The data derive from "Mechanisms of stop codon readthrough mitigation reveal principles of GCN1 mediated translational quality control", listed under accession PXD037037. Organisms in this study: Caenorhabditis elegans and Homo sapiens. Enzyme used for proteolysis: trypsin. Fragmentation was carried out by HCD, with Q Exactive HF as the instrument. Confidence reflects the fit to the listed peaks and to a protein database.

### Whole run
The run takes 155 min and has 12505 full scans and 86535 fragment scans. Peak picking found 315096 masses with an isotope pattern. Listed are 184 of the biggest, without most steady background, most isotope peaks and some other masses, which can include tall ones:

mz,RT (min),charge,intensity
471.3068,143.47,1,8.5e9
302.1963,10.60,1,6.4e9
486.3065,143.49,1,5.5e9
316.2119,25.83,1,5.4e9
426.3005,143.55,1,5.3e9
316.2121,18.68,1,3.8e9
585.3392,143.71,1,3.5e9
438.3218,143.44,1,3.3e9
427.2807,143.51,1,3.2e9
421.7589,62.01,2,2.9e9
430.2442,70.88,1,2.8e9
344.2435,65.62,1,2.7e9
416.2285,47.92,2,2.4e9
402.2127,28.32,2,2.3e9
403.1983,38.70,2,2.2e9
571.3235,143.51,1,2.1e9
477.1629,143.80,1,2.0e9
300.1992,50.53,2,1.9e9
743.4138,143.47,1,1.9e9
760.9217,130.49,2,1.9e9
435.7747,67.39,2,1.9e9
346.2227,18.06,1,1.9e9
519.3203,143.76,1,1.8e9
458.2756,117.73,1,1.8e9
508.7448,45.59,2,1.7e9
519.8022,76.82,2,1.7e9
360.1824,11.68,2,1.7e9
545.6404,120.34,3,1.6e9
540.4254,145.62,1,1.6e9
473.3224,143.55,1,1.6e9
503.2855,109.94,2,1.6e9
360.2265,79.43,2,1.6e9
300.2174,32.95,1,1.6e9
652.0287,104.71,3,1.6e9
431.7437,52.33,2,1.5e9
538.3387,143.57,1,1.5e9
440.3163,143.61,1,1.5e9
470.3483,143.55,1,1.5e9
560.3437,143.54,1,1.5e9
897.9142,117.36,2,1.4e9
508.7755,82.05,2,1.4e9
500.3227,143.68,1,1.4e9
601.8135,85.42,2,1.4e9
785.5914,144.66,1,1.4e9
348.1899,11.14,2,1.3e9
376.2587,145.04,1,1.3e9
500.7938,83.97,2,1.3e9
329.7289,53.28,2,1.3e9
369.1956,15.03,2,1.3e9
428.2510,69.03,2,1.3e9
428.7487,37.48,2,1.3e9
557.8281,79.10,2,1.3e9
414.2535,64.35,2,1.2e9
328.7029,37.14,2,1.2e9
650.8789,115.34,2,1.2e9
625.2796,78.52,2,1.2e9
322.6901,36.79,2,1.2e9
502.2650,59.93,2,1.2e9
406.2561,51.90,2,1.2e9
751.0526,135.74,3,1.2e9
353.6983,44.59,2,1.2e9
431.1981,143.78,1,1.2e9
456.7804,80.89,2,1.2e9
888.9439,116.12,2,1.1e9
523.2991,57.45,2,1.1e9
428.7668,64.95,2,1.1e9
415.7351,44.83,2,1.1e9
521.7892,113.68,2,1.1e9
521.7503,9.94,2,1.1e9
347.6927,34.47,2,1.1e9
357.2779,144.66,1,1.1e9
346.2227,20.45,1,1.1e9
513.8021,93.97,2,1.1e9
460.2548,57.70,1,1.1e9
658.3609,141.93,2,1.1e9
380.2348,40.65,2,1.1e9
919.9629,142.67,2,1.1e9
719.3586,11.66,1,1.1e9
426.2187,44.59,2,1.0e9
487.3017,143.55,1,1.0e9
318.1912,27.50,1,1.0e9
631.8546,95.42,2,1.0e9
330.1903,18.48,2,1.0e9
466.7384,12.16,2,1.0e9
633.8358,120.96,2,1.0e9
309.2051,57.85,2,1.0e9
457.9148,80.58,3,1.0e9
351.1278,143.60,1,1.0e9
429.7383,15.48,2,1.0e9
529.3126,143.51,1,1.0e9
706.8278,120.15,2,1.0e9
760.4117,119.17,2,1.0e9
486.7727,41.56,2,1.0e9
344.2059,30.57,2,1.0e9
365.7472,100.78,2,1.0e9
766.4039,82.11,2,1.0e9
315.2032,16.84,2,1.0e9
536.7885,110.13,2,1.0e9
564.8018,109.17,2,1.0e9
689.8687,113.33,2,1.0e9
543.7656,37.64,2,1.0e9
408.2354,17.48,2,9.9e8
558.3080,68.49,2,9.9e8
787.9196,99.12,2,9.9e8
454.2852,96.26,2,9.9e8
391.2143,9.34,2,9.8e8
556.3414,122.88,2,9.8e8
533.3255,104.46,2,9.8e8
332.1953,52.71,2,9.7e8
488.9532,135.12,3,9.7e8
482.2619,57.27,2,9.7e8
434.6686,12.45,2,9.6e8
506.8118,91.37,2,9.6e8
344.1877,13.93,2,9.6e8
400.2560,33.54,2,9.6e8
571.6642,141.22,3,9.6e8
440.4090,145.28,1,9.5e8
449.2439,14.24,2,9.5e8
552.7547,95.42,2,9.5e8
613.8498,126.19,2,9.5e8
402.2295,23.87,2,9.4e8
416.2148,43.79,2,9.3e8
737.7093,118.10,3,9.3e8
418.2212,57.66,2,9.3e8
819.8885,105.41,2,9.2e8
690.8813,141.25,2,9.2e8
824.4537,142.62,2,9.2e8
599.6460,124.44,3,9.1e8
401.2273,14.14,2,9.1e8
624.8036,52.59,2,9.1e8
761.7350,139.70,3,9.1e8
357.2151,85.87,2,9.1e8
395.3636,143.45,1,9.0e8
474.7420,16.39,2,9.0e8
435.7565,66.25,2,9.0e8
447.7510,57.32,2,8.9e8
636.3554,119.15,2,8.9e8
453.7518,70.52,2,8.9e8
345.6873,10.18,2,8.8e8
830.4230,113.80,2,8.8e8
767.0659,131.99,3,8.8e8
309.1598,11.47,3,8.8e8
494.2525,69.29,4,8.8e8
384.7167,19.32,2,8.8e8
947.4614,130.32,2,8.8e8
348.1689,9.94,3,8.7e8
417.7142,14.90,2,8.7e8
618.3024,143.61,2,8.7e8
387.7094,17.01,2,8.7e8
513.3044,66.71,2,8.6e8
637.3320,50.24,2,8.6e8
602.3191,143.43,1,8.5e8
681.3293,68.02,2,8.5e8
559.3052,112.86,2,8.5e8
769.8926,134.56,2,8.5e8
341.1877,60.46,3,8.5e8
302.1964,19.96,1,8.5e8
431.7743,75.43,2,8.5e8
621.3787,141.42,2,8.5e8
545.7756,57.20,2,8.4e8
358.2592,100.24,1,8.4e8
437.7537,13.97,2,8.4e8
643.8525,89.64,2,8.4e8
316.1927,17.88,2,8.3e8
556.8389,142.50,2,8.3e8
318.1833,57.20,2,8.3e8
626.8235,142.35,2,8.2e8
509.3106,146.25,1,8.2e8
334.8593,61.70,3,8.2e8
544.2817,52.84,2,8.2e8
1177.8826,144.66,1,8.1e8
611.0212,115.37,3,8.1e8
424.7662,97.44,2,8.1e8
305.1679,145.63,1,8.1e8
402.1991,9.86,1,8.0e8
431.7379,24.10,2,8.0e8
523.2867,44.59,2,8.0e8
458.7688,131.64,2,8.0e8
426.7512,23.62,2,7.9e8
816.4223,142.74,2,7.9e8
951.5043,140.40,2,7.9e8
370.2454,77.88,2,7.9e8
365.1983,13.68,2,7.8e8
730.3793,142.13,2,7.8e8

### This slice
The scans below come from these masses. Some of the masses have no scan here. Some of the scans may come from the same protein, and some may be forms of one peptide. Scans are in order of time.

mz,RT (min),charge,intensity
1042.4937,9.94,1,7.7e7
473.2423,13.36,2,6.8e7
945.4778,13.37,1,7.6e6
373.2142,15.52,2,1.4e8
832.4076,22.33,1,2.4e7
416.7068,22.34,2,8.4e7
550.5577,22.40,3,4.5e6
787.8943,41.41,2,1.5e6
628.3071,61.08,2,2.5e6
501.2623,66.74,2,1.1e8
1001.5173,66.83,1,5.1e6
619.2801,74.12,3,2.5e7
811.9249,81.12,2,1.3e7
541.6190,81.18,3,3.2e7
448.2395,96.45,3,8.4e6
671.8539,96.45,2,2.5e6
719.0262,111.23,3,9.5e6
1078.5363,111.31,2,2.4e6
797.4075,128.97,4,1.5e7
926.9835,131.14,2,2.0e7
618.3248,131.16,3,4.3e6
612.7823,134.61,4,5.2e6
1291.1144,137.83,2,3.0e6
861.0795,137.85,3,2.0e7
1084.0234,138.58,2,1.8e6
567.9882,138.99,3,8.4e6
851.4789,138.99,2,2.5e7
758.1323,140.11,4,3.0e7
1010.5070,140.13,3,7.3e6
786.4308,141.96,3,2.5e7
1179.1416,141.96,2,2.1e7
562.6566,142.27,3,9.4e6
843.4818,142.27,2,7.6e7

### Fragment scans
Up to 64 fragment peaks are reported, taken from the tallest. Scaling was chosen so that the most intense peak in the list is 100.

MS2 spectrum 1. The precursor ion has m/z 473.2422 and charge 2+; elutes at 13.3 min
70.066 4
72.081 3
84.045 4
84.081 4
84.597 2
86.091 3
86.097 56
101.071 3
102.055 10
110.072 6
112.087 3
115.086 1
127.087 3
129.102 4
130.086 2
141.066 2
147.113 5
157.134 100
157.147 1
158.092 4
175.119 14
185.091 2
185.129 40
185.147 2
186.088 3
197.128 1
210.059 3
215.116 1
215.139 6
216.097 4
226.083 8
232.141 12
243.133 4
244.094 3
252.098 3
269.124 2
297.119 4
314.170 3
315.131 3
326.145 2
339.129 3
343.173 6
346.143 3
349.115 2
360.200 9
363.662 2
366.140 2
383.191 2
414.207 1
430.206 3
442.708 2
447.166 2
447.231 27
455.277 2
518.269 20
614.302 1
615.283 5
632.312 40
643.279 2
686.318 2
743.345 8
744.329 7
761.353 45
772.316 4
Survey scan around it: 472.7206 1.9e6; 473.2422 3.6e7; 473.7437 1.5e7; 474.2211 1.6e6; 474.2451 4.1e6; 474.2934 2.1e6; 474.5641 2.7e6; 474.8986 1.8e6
Assignment: ALENASQGR [confident, 99%]
Protein: p-GlycoProtein related (pgp-6, G1K0X0)
Fragment matches:
84.045 → E-H2O immonium
86.097 → L/I immonium
101.071 → Q immonium
102.055 → E immonium
112.087 → R-NH3 immonium
157.134 → a2
158.092 → y1-NH3
175.119 → y1
185.129 → b2
186.088 → internal NA
215.116 → y2-NH3
215.139 → internal LE-CO
216.097 → internal SQ
226.083 → internal EN-H2O
232.141 → y2
243.133 → internal LE
244.094 → internal EN
297.119 → internal ENA-H2O
314.170 → b3
315.131 → internal ENA
343.173 → y3-NH3
360.200 → y3
430.206 → y4-NH3
447.231 → y4
518.269 → y5
614.302 → y6-H2O
615.283 → y6-NH3
632.312 → y6
743.345 → y7-H2O
744.329 → y7-NH3
761.353 → y7

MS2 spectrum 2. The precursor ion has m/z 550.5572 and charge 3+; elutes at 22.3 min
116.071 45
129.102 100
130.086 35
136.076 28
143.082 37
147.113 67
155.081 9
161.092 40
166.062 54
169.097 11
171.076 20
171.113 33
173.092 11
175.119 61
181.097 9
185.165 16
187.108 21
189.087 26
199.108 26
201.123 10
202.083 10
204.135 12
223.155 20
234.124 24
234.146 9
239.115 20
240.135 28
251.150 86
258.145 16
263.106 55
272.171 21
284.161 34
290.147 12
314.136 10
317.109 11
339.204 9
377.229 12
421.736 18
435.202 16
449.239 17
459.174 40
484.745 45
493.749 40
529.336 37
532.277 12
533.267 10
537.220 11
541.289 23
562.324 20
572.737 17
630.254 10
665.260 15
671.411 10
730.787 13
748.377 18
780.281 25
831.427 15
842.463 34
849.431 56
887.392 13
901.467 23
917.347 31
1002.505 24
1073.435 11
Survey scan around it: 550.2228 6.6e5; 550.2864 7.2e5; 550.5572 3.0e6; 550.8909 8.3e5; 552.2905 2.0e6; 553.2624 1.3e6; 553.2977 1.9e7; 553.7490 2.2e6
Assignment: STSNDAGVHDDDMER selected as M+1 [confident, 99%]
Protein: p-GlycoProtein related (pgp-6, G1K0X0)
Fragment matches:
161.092 → a2
171.076 → b2-H2O
175.119 → y1
189.087 → b2
317.109 → internal SND
435.202 → y3
459.174 → y7++
537.220 → y9++
572.737 → y10++
630.254 → y11++
665.260 → y5
730.787 → y13++
780.281 → y6
917.347 → y7
1073.435 → y9

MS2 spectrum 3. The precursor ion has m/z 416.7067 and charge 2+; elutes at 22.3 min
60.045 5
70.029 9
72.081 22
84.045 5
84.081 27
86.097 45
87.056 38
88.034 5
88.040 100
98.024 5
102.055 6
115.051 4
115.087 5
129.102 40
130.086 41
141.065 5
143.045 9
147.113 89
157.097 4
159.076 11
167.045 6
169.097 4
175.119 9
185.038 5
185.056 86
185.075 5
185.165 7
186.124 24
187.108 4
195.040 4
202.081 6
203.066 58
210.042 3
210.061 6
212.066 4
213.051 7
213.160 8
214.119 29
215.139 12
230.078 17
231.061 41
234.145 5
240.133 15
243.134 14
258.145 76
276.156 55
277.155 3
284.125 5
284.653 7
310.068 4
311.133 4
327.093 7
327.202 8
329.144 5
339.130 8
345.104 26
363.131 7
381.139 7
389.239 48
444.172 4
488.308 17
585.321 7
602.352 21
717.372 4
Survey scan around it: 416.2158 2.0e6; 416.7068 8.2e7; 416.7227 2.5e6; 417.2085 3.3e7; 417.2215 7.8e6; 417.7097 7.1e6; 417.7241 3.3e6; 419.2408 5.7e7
Assignment: DDNVIEK [confident, 99%]
Protein: p-GlycoProtein related (pgp-6, G1K0X0)
Fragment matches:
72.081 → V immonium
84.045 → E-H2O immonium
84.081 → K-NH3 immonium
86.097 → L/I immonium
87.056 → N immonium
88.040 → a1
102.055 → E immonium
129.102 → y1-H2O
130.086 → y1-NH3
147.113 → y1
185.165 → internal VI-CO
186.124 → internal NV-CO
202.081 → internal DN-CO
203.066 → a2
213.051 → b2-H2O
213.160 → internal VI
214.119 → internal NV
215.139 → internal IE-CO
230.078 → internal DN
231.061 → b2
243.134 → internal IE
258.145 → y2-H2O
276.156 → y2
327.093 → b3-H2O
327.202 → internal NVI
329.144 → internal DNV
345.104 → b3
389.239 → y3
444.172 → b4
488.308 → y4
585.321 → y5-NH3
602.352 → y5
717.372 → y6

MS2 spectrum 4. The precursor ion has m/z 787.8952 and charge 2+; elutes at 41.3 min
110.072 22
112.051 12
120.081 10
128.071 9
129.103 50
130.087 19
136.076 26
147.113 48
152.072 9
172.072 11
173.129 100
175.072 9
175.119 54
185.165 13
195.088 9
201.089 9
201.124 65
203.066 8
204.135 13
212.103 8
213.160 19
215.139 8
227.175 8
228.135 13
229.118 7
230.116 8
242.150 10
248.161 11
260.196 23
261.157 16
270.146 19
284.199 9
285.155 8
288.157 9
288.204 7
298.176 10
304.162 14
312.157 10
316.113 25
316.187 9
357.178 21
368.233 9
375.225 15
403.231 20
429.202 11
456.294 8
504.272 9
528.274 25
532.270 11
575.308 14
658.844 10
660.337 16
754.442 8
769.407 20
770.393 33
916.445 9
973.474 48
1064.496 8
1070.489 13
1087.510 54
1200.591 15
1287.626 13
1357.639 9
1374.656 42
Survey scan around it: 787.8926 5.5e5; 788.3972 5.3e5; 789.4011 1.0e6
Assignment: TVSSLNGQQQEVER [confident, 99%]
Protein: a variant or close relative of p-GlycoProtein related (pgp-6, G1K0X0)
Fragment matches:
172.072 → internal NG
173.129 → a2
175.072 → internal SS
175.119 → y1
201.124 → b2
228.135 → internal LN
229.118 → internal EV
270.146 → b3-H2O
285.155 → internal LNG
288.157 → b3
304.162 → y2
357.178 → b4-H2O
403.231 → y3
532.270 → y4
660.337 → y5
770.393 → y6-H2O
916.445 → y7
973.474 → y8
1070.489 → y9-NH3
1087.510 → y9
1200.591 → y10
1287.626 → y11
1357.639 → y12-NH3
1374.656 → y12

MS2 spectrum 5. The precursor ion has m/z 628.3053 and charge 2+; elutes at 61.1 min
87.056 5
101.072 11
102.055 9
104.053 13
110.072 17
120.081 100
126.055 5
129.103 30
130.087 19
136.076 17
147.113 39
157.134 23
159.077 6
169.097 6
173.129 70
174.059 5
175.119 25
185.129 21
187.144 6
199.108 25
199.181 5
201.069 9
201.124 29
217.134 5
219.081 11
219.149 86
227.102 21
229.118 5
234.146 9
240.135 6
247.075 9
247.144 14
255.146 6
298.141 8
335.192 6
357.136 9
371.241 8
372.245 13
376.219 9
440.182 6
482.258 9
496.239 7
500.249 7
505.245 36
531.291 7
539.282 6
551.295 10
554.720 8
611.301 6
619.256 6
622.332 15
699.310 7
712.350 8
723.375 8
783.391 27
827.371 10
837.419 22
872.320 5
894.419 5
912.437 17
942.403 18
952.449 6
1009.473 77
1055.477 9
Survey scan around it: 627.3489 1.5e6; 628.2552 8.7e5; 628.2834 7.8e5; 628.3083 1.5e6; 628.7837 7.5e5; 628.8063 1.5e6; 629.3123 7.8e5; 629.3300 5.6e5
Assignment: FVGDNTAYNVR [fairly confident, 90%]
Protein: a variant or close relative of p-GlycoProtein related (pgp-6, G1K0X0)
Fragment matches:
87.056 → N immonium
120.081 → F immonium
136.076 → Y immonium
175.119 → y1
219.149 → a2
247.144 → b2
496.239 → y9-H2O++
505.245 → y9++
551.295 → y4
622.332 → y5
723.375 → y6
837.419 → y7
952.449 → y8
1009.473 → y9

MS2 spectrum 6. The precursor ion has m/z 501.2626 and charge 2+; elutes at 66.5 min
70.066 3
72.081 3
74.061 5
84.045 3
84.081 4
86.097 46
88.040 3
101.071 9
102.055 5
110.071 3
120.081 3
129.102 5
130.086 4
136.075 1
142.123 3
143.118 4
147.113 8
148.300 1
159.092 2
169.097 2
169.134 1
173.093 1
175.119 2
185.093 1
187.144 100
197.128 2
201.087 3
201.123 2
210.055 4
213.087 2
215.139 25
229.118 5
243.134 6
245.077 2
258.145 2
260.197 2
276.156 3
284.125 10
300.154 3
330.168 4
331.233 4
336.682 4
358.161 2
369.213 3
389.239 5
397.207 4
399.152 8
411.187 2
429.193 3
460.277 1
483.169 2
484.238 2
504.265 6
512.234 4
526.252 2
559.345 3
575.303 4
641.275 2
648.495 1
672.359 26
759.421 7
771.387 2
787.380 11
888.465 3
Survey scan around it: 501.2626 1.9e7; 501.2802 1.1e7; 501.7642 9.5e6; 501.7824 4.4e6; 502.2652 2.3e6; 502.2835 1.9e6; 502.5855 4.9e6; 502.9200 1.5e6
Assignment: TIDPADLEK [confident, 99%]
Protein: p-GlycoProtein related (pgp-6, G1K0X0)
Fragment matches:
70.066 → P immonium
74.061 → a1
84.045 → E-H2O immonium
84.081 → K-NH3 immonium
86.097 → L/I immonium
88.040 → D immonium
102.055 → E immonium
129.102 → y1-H2O
130.086 → y1-NH3
147.113 → y1
169.097 → internal PA
185.093 → internal DP-CO
187.144 → a2
197.128 → b2-H2O
201.123 → internal ID-CO
213.087 → internal DP
215.139 → b2
229.118 → internal ID
243.134 → internal LE
258.145 → y2-H2O
276.156 → y2
284.125 → internal DPA
300.154 → internal ADL
330.168 → b3
336.682 → y6++
358.161 → internal DLE
389.239 → y3
397.207 → internal IDPA
399.152 → internal DPAD
504.265 → y4
526.252 → internal PADLE
575.303 → y5
672.359 → y6
787.380 → y7

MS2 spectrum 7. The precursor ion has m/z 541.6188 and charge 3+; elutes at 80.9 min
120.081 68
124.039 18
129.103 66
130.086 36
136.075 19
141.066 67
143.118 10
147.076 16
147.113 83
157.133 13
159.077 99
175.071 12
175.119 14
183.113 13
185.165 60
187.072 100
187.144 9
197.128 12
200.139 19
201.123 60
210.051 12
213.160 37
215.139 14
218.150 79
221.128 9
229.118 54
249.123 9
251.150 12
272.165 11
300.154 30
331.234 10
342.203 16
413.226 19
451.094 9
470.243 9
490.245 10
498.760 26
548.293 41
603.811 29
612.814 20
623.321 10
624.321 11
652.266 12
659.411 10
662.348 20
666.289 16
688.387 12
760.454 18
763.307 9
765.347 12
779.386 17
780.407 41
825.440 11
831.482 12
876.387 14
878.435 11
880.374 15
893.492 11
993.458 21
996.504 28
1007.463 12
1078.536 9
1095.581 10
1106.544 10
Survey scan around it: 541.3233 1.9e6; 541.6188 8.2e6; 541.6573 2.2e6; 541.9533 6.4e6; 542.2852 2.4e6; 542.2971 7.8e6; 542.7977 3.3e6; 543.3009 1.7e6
Assignment: GEIVEVGNHDELIAK [confident, 99%]
Protein: p-GlycoProtein related (pgp-6, G1K0X0)
Fragment matches:
129.103 → y1-H2O
130.086 → y1-NH3
147.113 → y1
159.077 → a2
185.165 → internal IV-CO
187.072 → b2
200.139 → y2-H2O
201.123 → y2-NH3
213.160 → internal IV
218.150 → y2
229.118 → internal VE
300.154 → b3
331.234 → y3
342.203 → internal EIV
413.226 → y7++
470.243 → y8++
490.245 → y9-NH3++
498.760 → y9++
548.293 → y10++
603.811 → y11-H2O++
612.814 → y11++
662.348 → y12++
688.387 → y6
825.440 → y7
996.504 → y9
1095.581 → y10

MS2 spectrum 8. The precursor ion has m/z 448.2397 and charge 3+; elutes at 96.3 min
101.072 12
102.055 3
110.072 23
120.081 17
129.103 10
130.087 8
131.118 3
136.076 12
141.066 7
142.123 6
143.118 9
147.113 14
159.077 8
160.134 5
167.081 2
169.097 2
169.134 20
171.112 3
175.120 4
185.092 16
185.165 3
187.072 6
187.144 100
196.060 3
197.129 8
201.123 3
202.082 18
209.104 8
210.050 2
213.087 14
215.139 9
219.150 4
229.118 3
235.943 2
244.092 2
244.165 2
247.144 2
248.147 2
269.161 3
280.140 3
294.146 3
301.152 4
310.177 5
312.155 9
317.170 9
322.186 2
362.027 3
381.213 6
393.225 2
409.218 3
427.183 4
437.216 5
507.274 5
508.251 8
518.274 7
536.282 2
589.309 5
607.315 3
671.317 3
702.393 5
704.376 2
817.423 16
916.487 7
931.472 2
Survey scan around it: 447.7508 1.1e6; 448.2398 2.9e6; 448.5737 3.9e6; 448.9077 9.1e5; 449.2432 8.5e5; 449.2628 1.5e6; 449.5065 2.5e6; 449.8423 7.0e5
Assignment: TIDPVDLAHAYK [confident, 99%]
Protein: a variant or close relative of p-GlycoProtein related (pgp-6, G1K0X0)
Fragment matches:
110.072 → H immonium
129.103 → y1-H2O
130.087 → y1-NH3
136.076 → Y immonium
147.113 → y1
185.092 → internal DP-CO
187.144 → a2
197.129 → b2-H2O
201.123 → internal ID-CO
209.104 → internal AH
213.087 → internal DP
215.139 → b2
229.118 → internal ID
280.140 → internal AHA
310.177 → y2
312.155 → b3-H2O
322.186 → internal LAH
381.213 → y3
393.225 → internal LAHA
409.218 → y7++
427.183 → internal DPVD
437.216 → internal DLAH
507.274 → y9++
518.274 → y4
589.309 → y5
702.393 → y6
817.423 → y7
916.487 → y8

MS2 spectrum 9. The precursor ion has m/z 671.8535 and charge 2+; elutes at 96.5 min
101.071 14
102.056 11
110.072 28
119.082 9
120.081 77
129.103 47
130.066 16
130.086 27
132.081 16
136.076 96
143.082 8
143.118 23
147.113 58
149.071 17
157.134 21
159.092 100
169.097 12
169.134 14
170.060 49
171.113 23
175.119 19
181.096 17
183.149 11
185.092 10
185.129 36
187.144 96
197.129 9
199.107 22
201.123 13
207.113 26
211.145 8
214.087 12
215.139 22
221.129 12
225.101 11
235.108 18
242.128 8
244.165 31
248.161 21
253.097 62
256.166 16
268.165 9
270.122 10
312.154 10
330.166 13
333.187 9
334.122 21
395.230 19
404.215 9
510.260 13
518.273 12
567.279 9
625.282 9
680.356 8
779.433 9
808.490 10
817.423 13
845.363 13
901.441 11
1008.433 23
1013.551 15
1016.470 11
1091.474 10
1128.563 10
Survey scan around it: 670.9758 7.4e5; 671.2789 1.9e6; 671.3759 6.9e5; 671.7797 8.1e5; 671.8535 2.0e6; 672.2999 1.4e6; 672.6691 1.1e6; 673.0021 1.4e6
The same neutral mass as scan 8, in a different charge state and at about the same time. Shared peaks include scan 8's b2, y1, y4 and y7.
Assignment: TIDPVDLAHAYK [fairly confident, 90%]
Protein: a variant or close relative of p-GlycoProtein related (pgp-6, G1K0X0)
Fragment matches:
110.072 → H immonium
129.103 → y1-H2O
130.086 → y1-NH3
136.076 → Y immonium
147.113 → y1
187.144 → a2
197.129 → b2-H2O
215.139 → b2
312.154 → b3-H2O
330.166 → b3
518.273 → y4
817.423 → y7
1013.551 → y9
1128.563 → y10

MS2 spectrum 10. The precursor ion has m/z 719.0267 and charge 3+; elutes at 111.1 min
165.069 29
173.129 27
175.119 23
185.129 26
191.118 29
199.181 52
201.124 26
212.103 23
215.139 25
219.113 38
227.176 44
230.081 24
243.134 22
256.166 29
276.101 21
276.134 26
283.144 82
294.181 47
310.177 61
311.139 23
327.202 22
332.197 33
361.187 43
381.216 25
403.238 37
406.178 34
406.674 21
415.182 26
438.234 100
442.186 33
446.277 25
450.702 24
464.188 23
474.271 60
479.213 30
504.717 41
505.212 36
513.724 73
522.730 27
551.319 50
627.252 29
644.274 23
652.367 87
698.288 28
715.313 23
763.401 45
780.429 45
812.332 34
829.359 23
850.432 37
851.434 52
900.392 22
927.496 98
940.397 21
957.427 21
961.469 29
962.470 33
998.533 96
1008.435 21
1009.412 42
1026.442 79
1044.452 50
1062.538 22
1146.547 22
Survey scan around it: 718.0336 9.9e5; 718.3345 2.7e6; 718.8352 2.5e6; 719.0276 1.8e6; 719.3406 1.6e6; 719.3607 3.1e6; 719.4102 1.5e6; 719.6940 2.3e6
Assignment: QNTHYANAGSIAFQTLGAYK [confident, 99%]
Protein: p-GlycoProtein related (pgp-6, G1K0X0)
Fragment matches:
173.129 → internal SI-CO
185.129 → internal IA
191.118 → internal AF-CO
201.124 → internal SI
215.139 → internal TL
219.113 → internal AF
276.134 → internal FQ
310.177 → y2
332.197 → internal IAF
381.216 → y3
406.178 → b7-H2O++
406.674 → b7-NH3++
415.182 → b7++
438.234 → y4
442.186 → b8-NH3++
450.702 → b8++
464.188 → b4-NH3
479.213 → b9++
513.724 → b10-H2O++
522.730 → b10++
551.319 → y5
627.252 → b5-NH3
644.274 → b5
652.367 → y6
698.288 → b6-NH3
715.313 → b6
763.401 → y7-NH3
780.429 → y7
812.332 → b7-NH3
829.359 → b7
900.392 → b8
927.496 → y8
940.397 → b9-NH3
957.427 → b9
998.533 → y9
1026.442 → b10-H2O
1044.452 → b10

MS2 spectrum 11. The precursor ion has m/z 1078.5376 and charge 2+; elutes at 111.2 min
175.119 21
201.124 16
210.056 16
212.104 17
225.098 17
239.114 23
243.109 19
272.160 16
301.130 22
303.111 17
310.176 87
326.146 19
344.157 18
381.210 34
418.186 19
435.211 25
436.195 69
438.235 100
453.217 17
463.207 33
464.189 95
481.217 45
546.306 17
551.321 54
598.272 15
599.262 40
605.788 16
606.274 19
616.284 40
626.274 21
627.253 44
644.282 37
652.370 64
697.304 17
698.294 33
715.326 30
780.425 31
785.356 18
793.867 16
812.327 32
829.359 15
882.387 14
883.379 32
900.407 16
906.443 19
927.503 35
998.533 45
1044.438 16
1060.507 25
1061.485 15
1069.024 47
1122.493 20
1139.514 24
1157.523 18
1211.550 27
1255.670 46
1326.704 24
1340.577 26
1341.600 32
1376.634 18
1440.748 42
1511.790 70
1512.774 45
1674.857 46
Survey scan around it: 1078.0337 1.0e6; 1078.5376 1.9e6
Assignment: QNTHYANAGSIAFQTLGAYK selected as M+1 [confident, 99%]
Protein: p-GlycoProtein related (pgp-6, G1K0X0)
Fragment matches:
201.124 → internal SI
225.098 → b2-H2O
239.114 → internal TH
243.109 → b2
272.160 → internal SIA
301.130 → internal HY
310.176 → y2
326.146 → b3-H2O
344.157 → b3
381.210 → y3
438.235 → y4
463.207 → b4-H2O
464.189 → b4-NH3
481.217 → b4
551.321 → y5
605.788 → b12-H2O++
606.274 → b12-NH3++
616.284 → a5
626.274 → b5-H2O
627.253 → b5-NH3
644.282 → b5
652.370 → y6
697.304 → b6-H2O
698.294 → b6-NH3
715.326 → b6
780.425 → y7
793.867 → b15-H2O++
812.327 → b7-NH3
829.359 → b7
882.387 → b8-H2O
883.379 → b8-NH3
900.407 → b8
927.503 → y8
998.533 → y9
1044.438 → b10
1069.024 → p-H2O++
1139.514 → b11-H2O
1157.523 → b11
1211.550 → b12-NH3
1255.670 → y12
1326.704 → y13
1440.748 → y14
1511.790 → y15
1674.857 → y16

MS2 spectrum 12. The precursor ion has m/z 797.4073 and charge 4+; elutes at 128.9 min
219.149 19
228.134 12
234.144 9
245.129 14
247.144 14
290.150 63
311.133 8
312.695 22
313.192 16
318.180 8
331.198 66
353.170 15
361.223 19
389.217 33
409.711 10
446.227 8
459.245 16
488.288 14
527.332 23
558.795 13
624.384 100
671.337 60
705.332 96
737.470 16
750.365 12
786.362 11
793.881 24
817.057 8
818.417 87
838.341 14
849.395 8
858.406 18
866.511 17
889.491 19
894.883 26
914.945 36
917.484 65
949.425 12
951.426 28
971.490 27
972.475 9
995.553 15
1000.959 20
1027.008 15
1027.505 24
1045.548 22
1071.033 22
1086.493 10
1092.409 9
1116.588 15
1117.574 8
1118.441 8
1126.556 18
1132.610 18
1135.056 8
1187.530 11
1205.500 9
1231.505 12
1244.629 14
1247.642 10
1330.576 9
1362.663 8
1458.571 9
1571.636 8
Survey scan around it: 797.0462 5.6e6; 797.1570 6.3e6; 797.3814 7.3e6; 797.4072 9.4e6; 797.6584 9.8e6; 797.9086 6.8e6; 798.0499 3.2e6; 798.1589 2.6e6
Assignment: RGVYNDLVQAQLLESHDDHEELPPLAAR selected as M+1 [confident, 99%]
Protein: p-GlycoProtein related (pgp-6, G1K0X0)
Fragment matches:
228.134 → internal VQ
312.695 → y6++
353.170 → b6++
409.711 → b7++
459.245 → b8++
527.332 → y5
558.795 → b10++
624.384 → y6
705.332 → b6
737.470 → y7
750.365 → y13++
793.881 → y14++
817.057 → b21+++
818.417 → b7
849.395 → y15-H2O++
858.406 → y15++
866.511 → y8
889.491 → a8
914.945 → y16++
917.484 → b8
971.490 → y17++
995.553 → y9
1027.008 → y18-NH3++
1027.505 → b18++
1045.548 → b9
1071.033 → y19++
1116.588 → b10
1126.556 → y20-NH3++
1132.610 → y10
1135.056 → y20++
1244.629 → b11
1247.642 → y11
1362.663 → y12

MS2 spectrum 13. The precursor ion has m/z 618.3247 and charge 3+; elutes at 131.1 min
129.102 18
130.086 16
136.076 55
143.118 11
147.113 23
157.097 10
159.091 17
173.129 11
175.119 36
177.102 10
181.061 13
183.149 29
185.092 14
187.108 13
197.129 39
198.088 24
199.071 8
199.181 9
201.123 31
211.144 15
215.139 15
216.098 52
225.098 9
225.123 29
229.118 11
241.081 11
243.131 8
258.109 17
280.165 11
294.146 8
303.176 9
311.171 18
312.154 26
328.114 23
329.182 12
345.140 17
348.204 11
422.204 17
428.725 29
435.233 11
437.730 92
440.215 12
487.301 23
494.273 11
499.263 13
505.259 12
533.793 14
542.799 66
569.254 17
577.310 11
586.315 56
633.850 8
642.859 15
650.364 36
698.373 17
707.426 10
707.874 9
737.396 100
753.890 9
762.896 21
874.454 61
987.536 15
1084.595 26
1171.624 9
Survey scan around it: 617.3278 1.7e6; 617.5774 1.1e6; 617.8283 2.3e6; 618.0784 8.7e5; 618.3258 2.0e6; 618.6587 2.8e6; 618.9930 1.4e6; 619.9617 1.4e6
Assignment: [Gln->pyro-Glu]-QLSQELSPLHSYAIQR [confident, 99%]
Protein: p-GlycoProtein related (pgp-6, G1K0X0)
Fragment matches:
136.076 → Y immonium
157.097 → internal SP-CO
173.129 → internal LS-CO
175.119 → y1
183.149 → internal PL-CO
185.092 → internal SP
197.129 → a2
198.088 → internal SQ-H2O
201.123 → internal LS
211.144 → internal PL
216.098 → internal SQ
225.098 → internal HS
225.123 → b2
258.109 → internal QE
294.146 → b3-H2O
303.176 → y2
311.171 → internal LSQ-H2O
312.154 → b3
329.182 → internal LSQ
345.140 → internal SQE
348.204 → internal PLH
422.204 → b4-H2O
428.725 → y7-H2O++
435.233 → internal SPLH
437.730 → y7++
440.215 → b4
487.301 → y4
494.273 → y8++
533.793 → y9-H2O++
542.799 → y9++
569.254 → b5
577.310 → y10-H2O++
586.315 → y10++
633.850 → y11-H2O++
642.859 → y11++
650.364 → y5
698.373 → y12-H2O++
737.396 → y6
762.896 → y13-NH3++
874.454 → y7
987.536 → y8
1084.595 → y9
1171.624 → y10

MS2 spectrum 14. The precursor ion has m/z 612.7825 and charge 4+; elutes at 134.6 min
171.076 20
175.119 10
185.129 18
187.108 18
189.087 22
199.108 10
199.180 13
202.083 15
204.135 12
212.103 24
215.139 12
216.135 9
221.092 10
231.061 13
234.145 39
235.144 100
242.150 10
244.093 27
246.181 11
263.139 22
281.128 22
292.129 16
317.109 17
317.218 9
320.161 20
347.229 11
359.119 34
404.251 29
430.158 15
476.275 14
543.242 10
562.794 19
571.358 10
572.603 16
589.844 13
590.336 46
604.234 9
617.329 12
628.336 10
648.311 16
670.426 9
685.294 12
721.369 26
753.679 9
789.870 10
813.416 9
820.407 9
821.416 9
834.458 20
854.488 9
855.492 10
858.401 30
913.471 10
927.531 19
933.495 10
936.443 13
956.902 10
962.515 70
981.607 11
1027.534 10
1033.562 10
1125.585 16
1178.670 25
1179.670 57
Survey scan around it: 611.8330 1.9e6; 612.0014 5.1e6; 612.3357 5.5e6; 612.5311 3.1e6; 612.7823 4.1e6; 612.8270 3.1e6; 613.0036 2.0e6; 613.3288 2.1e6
Assignment: STSNDAGVHDDDMERILDELSK selected as M+1 [fairly confident, 90%]
Protein: p-GlycoProtein related (pgp-6, G1K0X0)
Fragment matches:
171.076 → b2-H2O
189.087 → b2
216.135 → y2-H2O
234.145 → y2
347.229 → y3
476.275 → y4
572.603 → y14+++
617.329 → y10++
648.311 → y17+++
753.679 → y20+++
789.870 → y13++
858.401 → y14++
936.443 → y16++

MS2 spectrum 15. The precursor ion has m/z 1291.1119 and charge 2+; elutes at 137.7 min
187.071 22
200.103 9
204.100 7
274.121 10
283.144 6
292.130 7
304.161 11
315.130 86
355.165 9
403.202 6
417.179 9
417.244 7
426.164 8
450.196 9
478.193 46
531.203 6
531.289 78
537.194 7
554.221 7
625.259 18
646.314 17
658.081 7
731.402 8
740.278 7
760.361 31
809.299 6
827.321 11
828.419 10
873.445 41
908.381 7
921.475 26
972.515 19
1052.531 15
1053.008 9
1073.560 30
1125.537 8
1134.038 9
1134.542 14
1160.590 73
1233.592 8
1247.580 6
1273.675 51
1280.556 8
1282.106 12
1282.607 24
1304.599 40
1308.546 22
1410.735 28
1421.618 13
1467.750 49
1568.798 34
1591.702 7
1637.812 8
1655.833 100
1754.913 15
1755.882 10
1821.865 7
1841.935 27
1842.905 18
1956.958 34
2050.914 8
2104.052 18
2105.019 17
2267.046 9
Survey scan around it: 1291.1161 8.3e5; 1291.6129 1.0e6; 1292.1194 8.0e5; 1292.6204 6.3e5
Assignment: DAQYFDSVSTGHLSTVLNDNLER [confident, 99%]
Protein: p-GlycoProtein related (pgp-6, G1K0X0)
Fragment matches:
187.071 → b2
200.103 → internal AQ
292.130 → internal QY
304.161 → y2
315.130 → b3
417.244 → y3
426.164 → internal YFD
450.196 → a4
478.193 → b4
531.289 → y4
554.221 → internal QYFD
625.259 → b5
646.314 → y5
740.278 → b6
760.361 → y6
809.299 → b7-H2O
827.321 → b7
828.419 → y15++
873.445 → y7
908.381 → b8-H2O
921.475 → y17++
972.515 → y8
1052.531 → y19++
1073.560 → y9
1125.537 → y20-NH3++
1134.038 → y20++
1134.542 → y20++ 13C
1160.590 → y10
1233.592 → y22++
1273.675 → y11
1280.556 → a12
1282.106 → p-H2O++
1282.607 → p-NH3++
1308.546 → b12
1410.735 → y12
1421.618 → b13
1467.750 → y13
1568.798 → y14
1591.702 → b15-H2O
1637.812 → y15-H2O
1655.833 → y15
1754.913 → y16
1821.865 → b17
1841.935 → y17
1956.958 → y18
2050.914 → b19
2104.052 → y19

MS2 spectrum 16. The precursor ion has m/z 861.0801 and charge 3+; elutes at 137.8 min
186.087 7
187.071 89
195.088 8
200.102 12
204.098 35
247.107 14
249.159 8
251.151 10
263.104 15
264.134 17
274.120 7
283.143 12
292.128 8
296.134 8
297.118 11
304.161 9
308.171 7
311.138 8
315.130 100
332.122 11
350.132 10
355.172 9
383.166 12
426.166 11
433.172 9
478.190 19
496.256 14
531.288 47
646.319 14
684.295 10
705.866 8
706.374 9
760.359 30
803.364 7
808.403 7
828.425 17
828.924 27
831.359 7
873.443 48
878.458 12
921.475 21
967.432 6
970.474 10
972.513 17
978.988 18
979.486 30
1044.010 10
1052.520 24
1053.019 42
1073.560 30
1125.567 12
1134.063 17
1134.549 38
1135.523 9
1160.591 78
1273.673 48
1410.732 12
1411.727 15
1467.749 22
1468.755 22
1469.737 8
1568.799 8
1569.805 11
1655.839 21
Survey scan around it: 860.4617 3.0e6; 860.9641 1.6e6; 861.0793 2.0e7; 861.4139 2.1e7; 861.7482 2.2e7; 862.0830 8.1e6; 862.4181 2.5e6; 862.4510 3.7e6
The same neutral mass as scan 15, at another charge and at about the same time. Recurring here: scan 15's y12, y13, y14, y15, y15++, y17++, y19++ and y20++.
Assignment: DAQYFDSVSTGHLSTVLNDNLER [confident, 99%]
Protein: p-GlycoProtein related (pgp-6, G1K0X0)
Fragment matches:
187.071 → b2
195.088 → internal GH
200.102 → internal AQ
251.151 → internal HL
263.104 → internal FD
264.134 → internal QY-CO
283.143 → internal YF-CO
292.128 → internal QY
296.134 → internal TGH
297.118 → b3-H2O
304.161 → y2
308.171 → internal GHL
311.138 → internal YF
315.130 → b3
332.122 → internal FDS-H2O
350.132 → internal FDS
383.166 → internal STGH
426.166 → internal YFD
478.190 → b4
531.288 → y4
646.319 → y5
705.866 → y12++
706.374 → y12++ 13C
760.359 → y6
828.425 → y15++
828.924 → y15++ 13C
873.443 → y7
921.475 → y17++
970.474 → y18-NH3++
972.513 → y8
978.988 → y18++
979.486 → y18++ 13C
1044.010 → y19-NH3++
1052.520 → y19++
1053.019 → y19++ 13C
1073.560 → y9
1134.063 → y20++
1160.591 → y10
1273.673 → y11
1410.732 → y12
1411.727 → y12 13C
1467.749 → y13
1468.755 → y13 13C
1568.799 → y14
1569.805 → y14 13C
1655.839 → y15

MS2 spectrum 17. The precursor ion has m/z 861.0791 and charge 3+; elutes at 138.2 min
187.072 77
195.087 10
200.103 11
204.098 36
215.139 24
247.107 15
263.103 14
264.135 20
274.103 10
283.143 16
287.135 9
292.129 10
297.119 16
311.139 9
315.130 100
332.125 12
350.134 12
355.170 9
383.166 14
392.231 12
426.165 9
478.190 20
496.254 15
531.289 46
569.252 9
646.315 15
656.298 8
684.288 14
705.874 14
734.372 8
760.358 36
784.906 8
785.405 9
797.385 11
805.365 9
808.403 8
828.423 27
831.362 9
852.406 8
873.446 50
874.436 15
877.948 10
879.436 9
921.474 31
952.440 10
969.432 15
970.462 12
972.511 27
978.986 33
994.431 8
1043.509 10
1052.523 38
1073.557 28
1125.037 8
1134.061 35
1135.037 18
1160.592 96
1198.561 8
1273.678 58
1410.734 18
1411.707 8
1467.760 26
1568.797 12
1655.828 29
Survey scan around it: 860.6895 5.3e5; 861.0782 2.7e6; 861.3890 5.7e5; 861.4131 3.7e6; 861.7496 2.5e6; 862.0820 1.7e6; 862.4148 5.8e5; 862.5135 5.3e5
Same precursor as scan 16 and at about the same time. The peaks in common include that scan's y13, y14, y15, y15++, y17++, y18++, y19++ and y20++.
Assignment: DAQYFDSVSTGHLSTVLNDNLER [confident, 99%]
Protein: p-GlycoProtein related (pgp-6, G1K0X0)
Fragment matches:
187.072 → b2
195.087 → internal GH
200.103 → internal AQ
263.103 → internal FD
264.135 → internal QY-CO
283.143 → internal YF-CO
287.135 → a3
292.129 → internal QY
297.119 → b3-H2O
311.139 → internal YF
315.130 → b3
332.125 → internal FDS-H2O
350.134 → internal FDS
383.166 → internal STGH
426.165 → internal YFD
478.190 → b4
531.289 → y4
646.315 → y5
705.874 → y12++
734.372 → y13++
760.358 → y6
784.906 → y14++
785.405 → y14++ 13C
805.365 → b15++
828.423 → y15++
873.446 → y7
877.948 → y16++
921.474 → y17++
970.462 → y18-NH3++
972.511 → y8
978.986 → y18++
1043.509 → y19-H2O++
1052.523 → y19++
1073.557 → y9
1125.037 → y20-H2O++
1134.061 → y20++
1160.592 → y10
1273.678 → y11
1410.734 → y12
1467.760 → y13
1568.797 → y14
1655.828 → y15

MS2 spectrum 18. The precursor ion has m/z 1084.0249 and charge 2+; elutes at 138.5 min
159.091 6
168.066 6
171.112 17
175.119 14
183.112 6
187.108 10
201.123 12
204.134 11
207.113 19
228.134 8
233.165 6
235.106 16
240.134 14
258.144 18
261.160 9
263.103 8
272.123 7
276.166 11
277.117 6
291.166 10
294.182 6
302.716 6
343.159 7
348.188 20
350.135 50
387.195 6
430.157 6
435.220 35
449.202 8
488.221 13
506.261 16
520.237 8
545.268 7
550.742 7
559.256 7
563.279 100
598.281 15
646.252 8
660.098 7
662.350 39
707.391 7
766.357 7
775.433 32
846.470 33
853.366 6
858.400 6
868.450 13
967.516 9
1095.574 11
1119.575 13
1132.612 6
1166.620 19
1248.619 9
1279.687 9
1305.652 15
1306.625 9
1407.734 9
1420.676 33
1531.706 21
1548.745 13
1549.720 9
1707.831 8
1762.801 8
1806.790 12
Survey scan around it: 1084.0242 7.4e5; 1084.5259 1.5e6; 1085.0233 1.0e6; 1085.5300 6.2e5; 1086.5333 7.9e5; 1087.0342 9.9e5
Assignment: GISFDVQN[Deamidated]GEC[Carbamidomethyl]IALVGASGSGK [fairly confident, 90%]
Protein: p-GlycoProtein related (pgp-6, G1K0X0)
Fragment matches:
171.112 → b2
183.112 → internal IS-H2O
187.108 → y2-NH3
201.123 → internal IS
204.134 → y2
207.113 → internal SF-CO
228.134 → internal VQ
235.106 → internal SF
240.134 → b3-H2O
258.144 → b3
263.103 → internal FD
291.166 → y3
343.159 → internal DVQ
348.188 → y4
350.135 → internal SFD
387.195 → b4-H2O
430.157 → internal QN[Deamidated]GE
435.220 → y5
449.202 → internal SFDV
506.261 → y6
520.237 → b5
545.268 → y7-H2O
563.279 → y7
662.350 → y8
766.357 → y16-NH3++
775.433 → y9
846.470 → y10
1119.575 → y12
1248.619 → y13
1305.652 → y14
1420.676 → y15
1531.706 → y16-NH3
1548.745 → y16
1762.801 → y18

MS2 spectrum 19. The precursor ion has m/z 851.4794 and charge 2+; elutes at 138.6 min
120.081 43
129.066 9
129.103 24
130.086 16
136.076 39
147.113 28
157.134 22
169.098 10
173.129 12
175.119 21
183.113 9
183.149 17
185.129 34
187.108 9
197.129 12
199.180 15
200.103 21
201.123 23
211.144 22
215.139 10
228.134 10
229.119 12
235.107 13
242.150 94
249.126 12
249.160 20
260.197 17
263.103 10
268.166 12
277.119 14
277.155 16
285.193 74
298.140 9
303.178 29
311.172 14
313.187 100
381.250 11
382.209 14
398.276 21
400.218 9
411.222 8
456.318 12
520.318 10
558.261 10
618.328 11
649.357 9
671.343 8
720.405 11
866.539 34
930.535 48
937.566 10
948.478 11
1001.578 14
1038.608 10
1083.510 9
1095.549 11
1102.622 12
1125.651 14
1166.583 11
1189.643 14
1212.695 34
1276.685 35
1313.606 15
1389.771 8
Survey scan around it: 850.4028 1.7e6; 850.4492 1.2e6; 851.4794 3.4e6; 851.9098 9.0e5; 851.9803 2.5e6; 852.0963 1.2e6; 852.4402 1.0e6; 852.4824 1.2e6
Assignment: LAGAISSTAPIAEM[Oxidation]LIK [confident, 99%]
Protein: p-GlycoProtein related (pgp-6, G1K0X0)
Fragment matches:
129.103 → y1-H2O
130.086 → y1-NH3
147.113 → y1
157.134 → a2
185.129 → b2
200.103 → internal AGA
242.150 → b3
260.197 → y2
285.193 → a4
313.187 → b4
411.222 → internal PIAE
456.318 → y4-CH4SO
520.318 → y4
558.261 → internal PIAEM[Oxidation]
649.357 → y5
671.343 → internal PIAEM[Oxidation]L
720.405 → y6
866.539 → y8-CH4SO
930.535 → y8
1001.578 → y9
1102.622 → y10
1125.651 → y11-CH4SO
1189.643 → y11
1276.685 → y12
1389.771 → y13

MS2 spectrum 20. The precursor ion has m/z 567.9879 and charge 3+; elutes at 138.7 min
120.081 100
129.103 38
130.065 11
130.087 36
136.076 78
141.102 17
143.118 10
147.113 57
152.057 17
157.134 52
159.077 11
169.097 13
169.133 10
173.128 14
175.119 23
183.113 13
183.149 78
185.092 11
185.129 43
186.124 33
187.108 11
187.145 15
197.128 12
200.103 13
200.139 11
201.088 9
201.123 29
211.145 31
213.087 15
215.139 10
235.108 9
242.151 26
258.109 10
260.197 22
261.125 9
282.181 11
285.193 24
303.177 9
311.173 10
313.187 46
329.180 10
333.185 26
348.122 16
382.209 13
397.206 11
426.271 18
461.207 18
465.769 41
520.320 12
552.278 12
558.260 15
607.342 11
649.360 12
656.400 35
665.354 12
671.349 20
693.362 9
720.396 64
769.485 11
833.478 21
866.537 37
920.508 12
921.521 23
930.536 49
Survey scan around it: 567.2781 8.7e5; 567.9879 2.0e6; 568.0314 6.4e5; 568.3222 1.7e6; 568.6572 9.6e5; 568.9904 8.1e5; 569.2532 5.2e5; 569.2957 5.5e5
The same neutral mass as scan 19, in a different charge state and at about the same time. The peaks in common include that scan's b3, b4, y1, y2, y4, y5, y6 and y8.
Assignment: LAGAISSTAPIAEM[Oxidation]LIK [confident, 99%]
Protein: p-GlycoProtein related (pgp-6, G1K0X0)
Fragment matches:
129.103 → y1-H2O
130.087 → y1-NH3
147.113 → y1
157.134 → a2
185.129 → b2
187.145 → y3++
200.103 → internal AGA
242.151 → b3
260.197 → y2
282.181 → internal API
285.193 → a4
313.187 → b4
329.180 → internal GAIS
348.122 → internal AEM[Oxidation]
426.271 → b5
461.207 → internal IAEM[Oxidation]
465.769 → y8++
520.320 → y4
558.260 → internal PIAEM[Oxidation]
649.360 → y5
656.400 → y6-CH4SO
671.349 → internal PIAEM[Oxidation]L
720.396 → y6
769.485 → y7-CH4SO
833.478 → y7
866.537 → y8-CH4SO
930.536 → y8

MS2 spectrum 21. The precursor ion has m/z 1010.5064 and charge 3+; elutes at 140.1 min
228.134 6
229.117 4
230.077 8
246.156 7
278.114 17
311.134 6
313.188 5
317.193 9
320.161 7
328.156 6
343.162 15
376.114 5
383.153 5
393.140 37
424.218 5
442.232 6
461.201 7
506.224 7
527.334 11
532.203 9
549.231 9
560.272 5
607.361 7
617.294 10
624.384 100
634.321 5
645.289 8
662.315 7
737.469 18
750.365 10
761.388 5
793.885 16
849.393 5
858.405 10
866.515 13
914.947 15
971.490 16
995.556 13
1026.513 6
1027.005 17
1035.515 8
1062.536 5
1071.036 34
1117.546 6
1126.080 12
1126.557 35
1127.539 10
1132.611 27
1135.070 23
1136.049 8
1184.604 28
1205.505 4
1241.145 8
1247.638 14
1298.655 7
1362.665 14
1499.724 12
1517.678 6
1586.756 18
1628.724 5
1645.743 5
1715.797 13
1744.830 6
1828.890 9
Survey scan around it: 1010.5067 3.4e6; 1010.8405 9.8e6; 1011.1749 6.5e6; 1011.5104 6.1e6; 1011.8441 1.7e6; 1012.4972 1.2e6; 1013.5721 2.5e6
Assignment: GVYNDLVQAQLLESHDDHEELPPLAAR [confident, 99%]
Protein: p-GlycoProtein related (pgp-6, G1K0X0)
Fragment matches:
228.134 → internal VQ
229.117 → internal DL
230.077 → internal ND
246.156 → y2
278.114 → internal YN
313.188 → internal AQL
317.193 → y3
320.161 → b3
343.162 → internal NDL
393.140 → internal YND
442.232 → internal NDLV
506.224 → internal YNDL
527.334 → y5
532.203 → b5-NH3
549.231 → b5
607.361 → y6-NH3
624.384 → y6
634.321 → a6
645.289 → b6-NH3
662.315 → b6
737.469 → y7
750.365 → y13++
761.388 → b7
793.885 → y14++
849.393 → y15-H2O++
858.405 → y15++
866.515 → y8
914.947 → y16++
971.490 → y17++
995.556 → y9
1026.513 → y18-H2O++
1027.005 → y18-NH3++
1035.515 → y18++
1071.036 → y19++
1126.557 → y20-NH3++
1132.611 → y10
1135.070 → y20++
1184.604 → y21++
1241.145 → y22++
1247.638 → y11
1298.655 → y23++
1362.665 → y12
1499.724 → y13
1586.756 → y14
1715.797 → y15
1828.890 → y16

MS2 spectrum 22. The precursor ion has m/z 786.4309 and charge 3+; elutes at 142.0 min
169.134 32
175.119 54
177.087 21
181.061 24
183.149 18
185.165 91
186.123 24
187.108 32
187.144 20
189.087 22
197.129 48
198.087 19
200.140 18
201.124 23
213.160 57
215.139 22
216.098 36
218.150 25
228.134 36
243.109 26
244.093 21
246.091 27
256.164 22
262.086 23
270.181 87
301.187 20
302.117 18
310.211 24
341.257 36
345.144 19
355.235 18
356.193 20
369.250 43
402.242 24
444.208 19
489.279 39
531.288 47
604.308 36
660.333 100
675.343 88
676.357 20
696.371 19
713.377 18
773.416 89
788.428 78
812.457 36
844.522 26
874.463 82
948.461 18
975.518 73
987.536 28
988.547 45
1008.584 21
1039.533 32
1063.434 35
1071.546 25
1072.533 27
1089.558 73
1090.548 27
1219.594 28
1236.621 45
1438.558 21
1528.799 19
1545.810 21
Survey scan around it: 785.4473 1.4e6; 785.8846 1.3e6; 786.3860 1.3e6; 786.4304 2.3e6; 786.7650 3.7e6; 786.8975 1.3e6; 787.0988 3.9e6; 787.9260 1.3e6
Assignment: VIGVVSQEPVLFNTTIEENIR [confident, 99%]
Protein: p-GlycoProtein related (pgp-6, G1K0X0)
Fragment matches:
169.134 → internal PV-CO
175.119 → y1
185.165 → a2
187.108 → internal VS
187.144 → internal TI-CO
197.129 → internal PV
198.087 → internal SQ-H2O
200.140 → internal NI-CO
213.160 → b2
215.139 → internal TI
216.098 → internal SQ
228.134 → internal NI
244.093 → internal EN
256.164 → internal GVV
270.181 → b3
310.211 → internal PVL
341.257 → a4
369.250 → b4
402.242 → y3
444.208 → internal VSQE
531.288 → y4
660.333 → y5
773.416 → y6
812.457 → b8
874.463 → y7
975.518 → y8
1008.584 → b10
1071.546 → y9-H2O
1072.533 → y9-NH3
1089.558 → y9
1219.594 → y10-NH3
1236.621 → y10
1528.799 → y13-NH3
1545.810 → y13

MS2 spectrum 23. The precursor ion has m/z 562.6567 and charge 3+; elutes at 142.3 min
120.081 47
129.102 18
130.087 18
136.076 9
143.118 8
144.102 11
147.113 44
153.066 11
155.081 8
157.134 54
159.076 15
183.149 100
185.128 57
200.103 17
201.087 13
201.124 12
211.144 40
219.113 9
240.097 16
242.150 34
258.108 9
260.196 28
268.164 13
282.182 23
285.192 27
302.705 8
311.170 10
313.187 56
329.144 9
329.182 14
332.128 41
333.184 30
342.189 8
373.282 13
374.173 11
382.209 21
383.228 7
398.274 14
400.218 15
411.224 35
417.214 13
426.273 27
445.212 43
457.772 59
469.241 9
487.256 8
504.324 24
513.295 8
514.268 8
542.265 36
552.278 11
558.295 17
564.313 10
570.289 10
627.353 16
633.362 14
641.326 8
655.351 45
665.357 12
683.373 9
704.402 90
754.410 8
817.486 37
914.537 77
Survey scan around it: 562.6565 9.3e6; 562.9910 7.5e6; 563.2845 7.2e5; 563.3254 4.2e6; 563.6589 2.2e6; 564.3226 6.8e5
Against scan 20, the neutral mass is about 15.99 Da lighter. The peaks in common include scan 20's b2, b3, b4, b5, y1 and y2. Shifted by that mass: scan 20's y4 to 504.324, y5 to 633.362, y6 to 704.402, y7 to 817.486, y8 to 914.537.
Assignment: LAGAISSTAPIAEMLIK [confident, 99%]
Protein: p-GlycoProtein related (pgp-6, G1K0X0)
Fragment matches:
129.102 → y1-H2O
130.087 → y1-NH3
147.113 → y1
157.134 → a2
183.149 → internal PI-CO
185.128 → b2
200.103 → internal AGA
201.087 → internal AE
201.124 → internal IS
211.144 → internal PI
242.150 → b3
260.196 → y2
282.182 → internal API
285.192 → a4
313.187 → b4
329.182 → internal GAIS
332.128 → internal AEM
373.282 → y3
374.173 → internal EML
383.228 → internal TAPI
398.274 → a5
411.224 → internal PIAE
426.273 → b5
445.212 → internal IAEM
457.772 → y8++
487.256 → internal EMLI
504.324 → y4
542.265 → internal PIAEM
633.362 → y5
655.351 → internal PIAEML
683.373 → b8-H2O
704.402 → y6
754.410 → b9-H2O
817.486 → y7
914.537 → y8

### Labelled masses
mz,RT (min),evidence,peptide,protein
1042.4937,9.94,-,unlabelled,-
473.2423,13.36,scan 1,ALENASQGR,pgp-6
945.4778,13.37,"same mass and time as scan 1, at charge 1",ALENASQGR,pgp-6
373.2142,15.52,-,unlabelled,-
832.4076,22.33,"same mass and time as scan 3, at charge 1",DDNVIEK,pgp-6
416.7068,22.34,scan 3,DDNVIEK,pgp-6
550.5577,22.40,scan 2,STSNDAGVHDDDMER selected as M+1,pgp-6
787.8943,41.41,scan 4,TVSSLNGQQQEVER,a variant or close relative of pgp-6
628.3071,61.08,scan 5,FVGDNTAYNVR,a variant or close relative of pgp-6
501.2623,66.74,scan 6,TIDPADLEK,pgp-6
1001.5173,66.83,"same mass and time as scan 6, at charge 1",TIDPADLEK,pgp-6
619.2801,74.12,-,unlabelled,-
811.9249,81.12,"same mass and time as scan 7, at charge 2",GEIVEVGNHDELIAK,pgp-6
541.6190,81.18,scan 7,GEIVEVGNHDELIAK,pgp-6
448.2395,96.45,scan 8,TIDPVDLAHAYK,a variant or close relative of pgp-6
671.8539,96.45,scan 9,TIDPVDLAHAYK,a variant or close relative of pgp-6
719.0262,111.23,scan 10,QNTHYANAGSIAFQTLGAYK,pgp-6
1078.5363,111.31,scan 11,QNTHYANAGSIAFQTLGAYK selected as M+1,pgp-6
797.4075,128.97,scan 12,RGVYNDLVQAQLLESHDDHEELPPLAAR selected as M+1,pgp-6
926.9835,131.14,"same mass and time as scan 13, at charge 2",[Gln->pyro-Glu]-QLSQELSPLHSYAIQR,pgp-6
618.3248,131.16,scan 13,[Gln->pyro-Glu]-QLSQELSPLHSYAIQR,pgp-6
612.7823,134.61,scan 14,STSNDAGVHDDDMERILDELSK selected as M+1,pgp-6
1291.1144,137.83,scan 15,DAQYFDSVSTGHLSTVLNDNLER,pgp-6
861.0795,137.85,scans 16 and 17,DAQYFDSVSTGHLSTVLNDNLER,pgp-6
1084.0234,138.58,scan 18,GISFDVQN[Deamidated]GEC[Carbamidomethyl]IALVGASGSGK,pgp-6
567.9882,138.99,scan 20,LAGAISSTAPIAEM[Oxidation]LIK,pgp-6
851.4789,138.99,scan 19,LAGAISSTAPIAEM[Oxidation]LIK,pgp-6
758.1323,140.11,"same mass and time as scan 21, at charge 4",GVYNDLVQAQLLESHDDHEELPPLAAR,pgp-6
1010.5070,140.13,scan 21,GVYNDLVQAQLLESHDDHEELPPLAAR,pgp-6
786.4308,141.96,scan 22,VIGVVSQEPVLFNTTIEENIR,pgp-6
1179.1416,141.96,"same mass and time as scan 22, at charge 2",VIGVVSQEPVLFNTTIEENIR,pgp-6
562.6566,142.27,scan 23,LAGAISSTAPIAEMLIK,pgp-6
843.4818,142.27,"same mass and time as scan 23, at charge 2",LAGAISSTAPIAEMLIK,pgp-6

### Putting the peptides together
- Scans 1, 2, 3, 4, 5, 6, 7, 8, 9, 10, 11, 12, 13, 14, 15, 16, 17, 18, 19, 20, 21, 22 and 23: 17 peptides of p-GlycoProtein related (pgp-6, G1K0X0) or of its close relatives.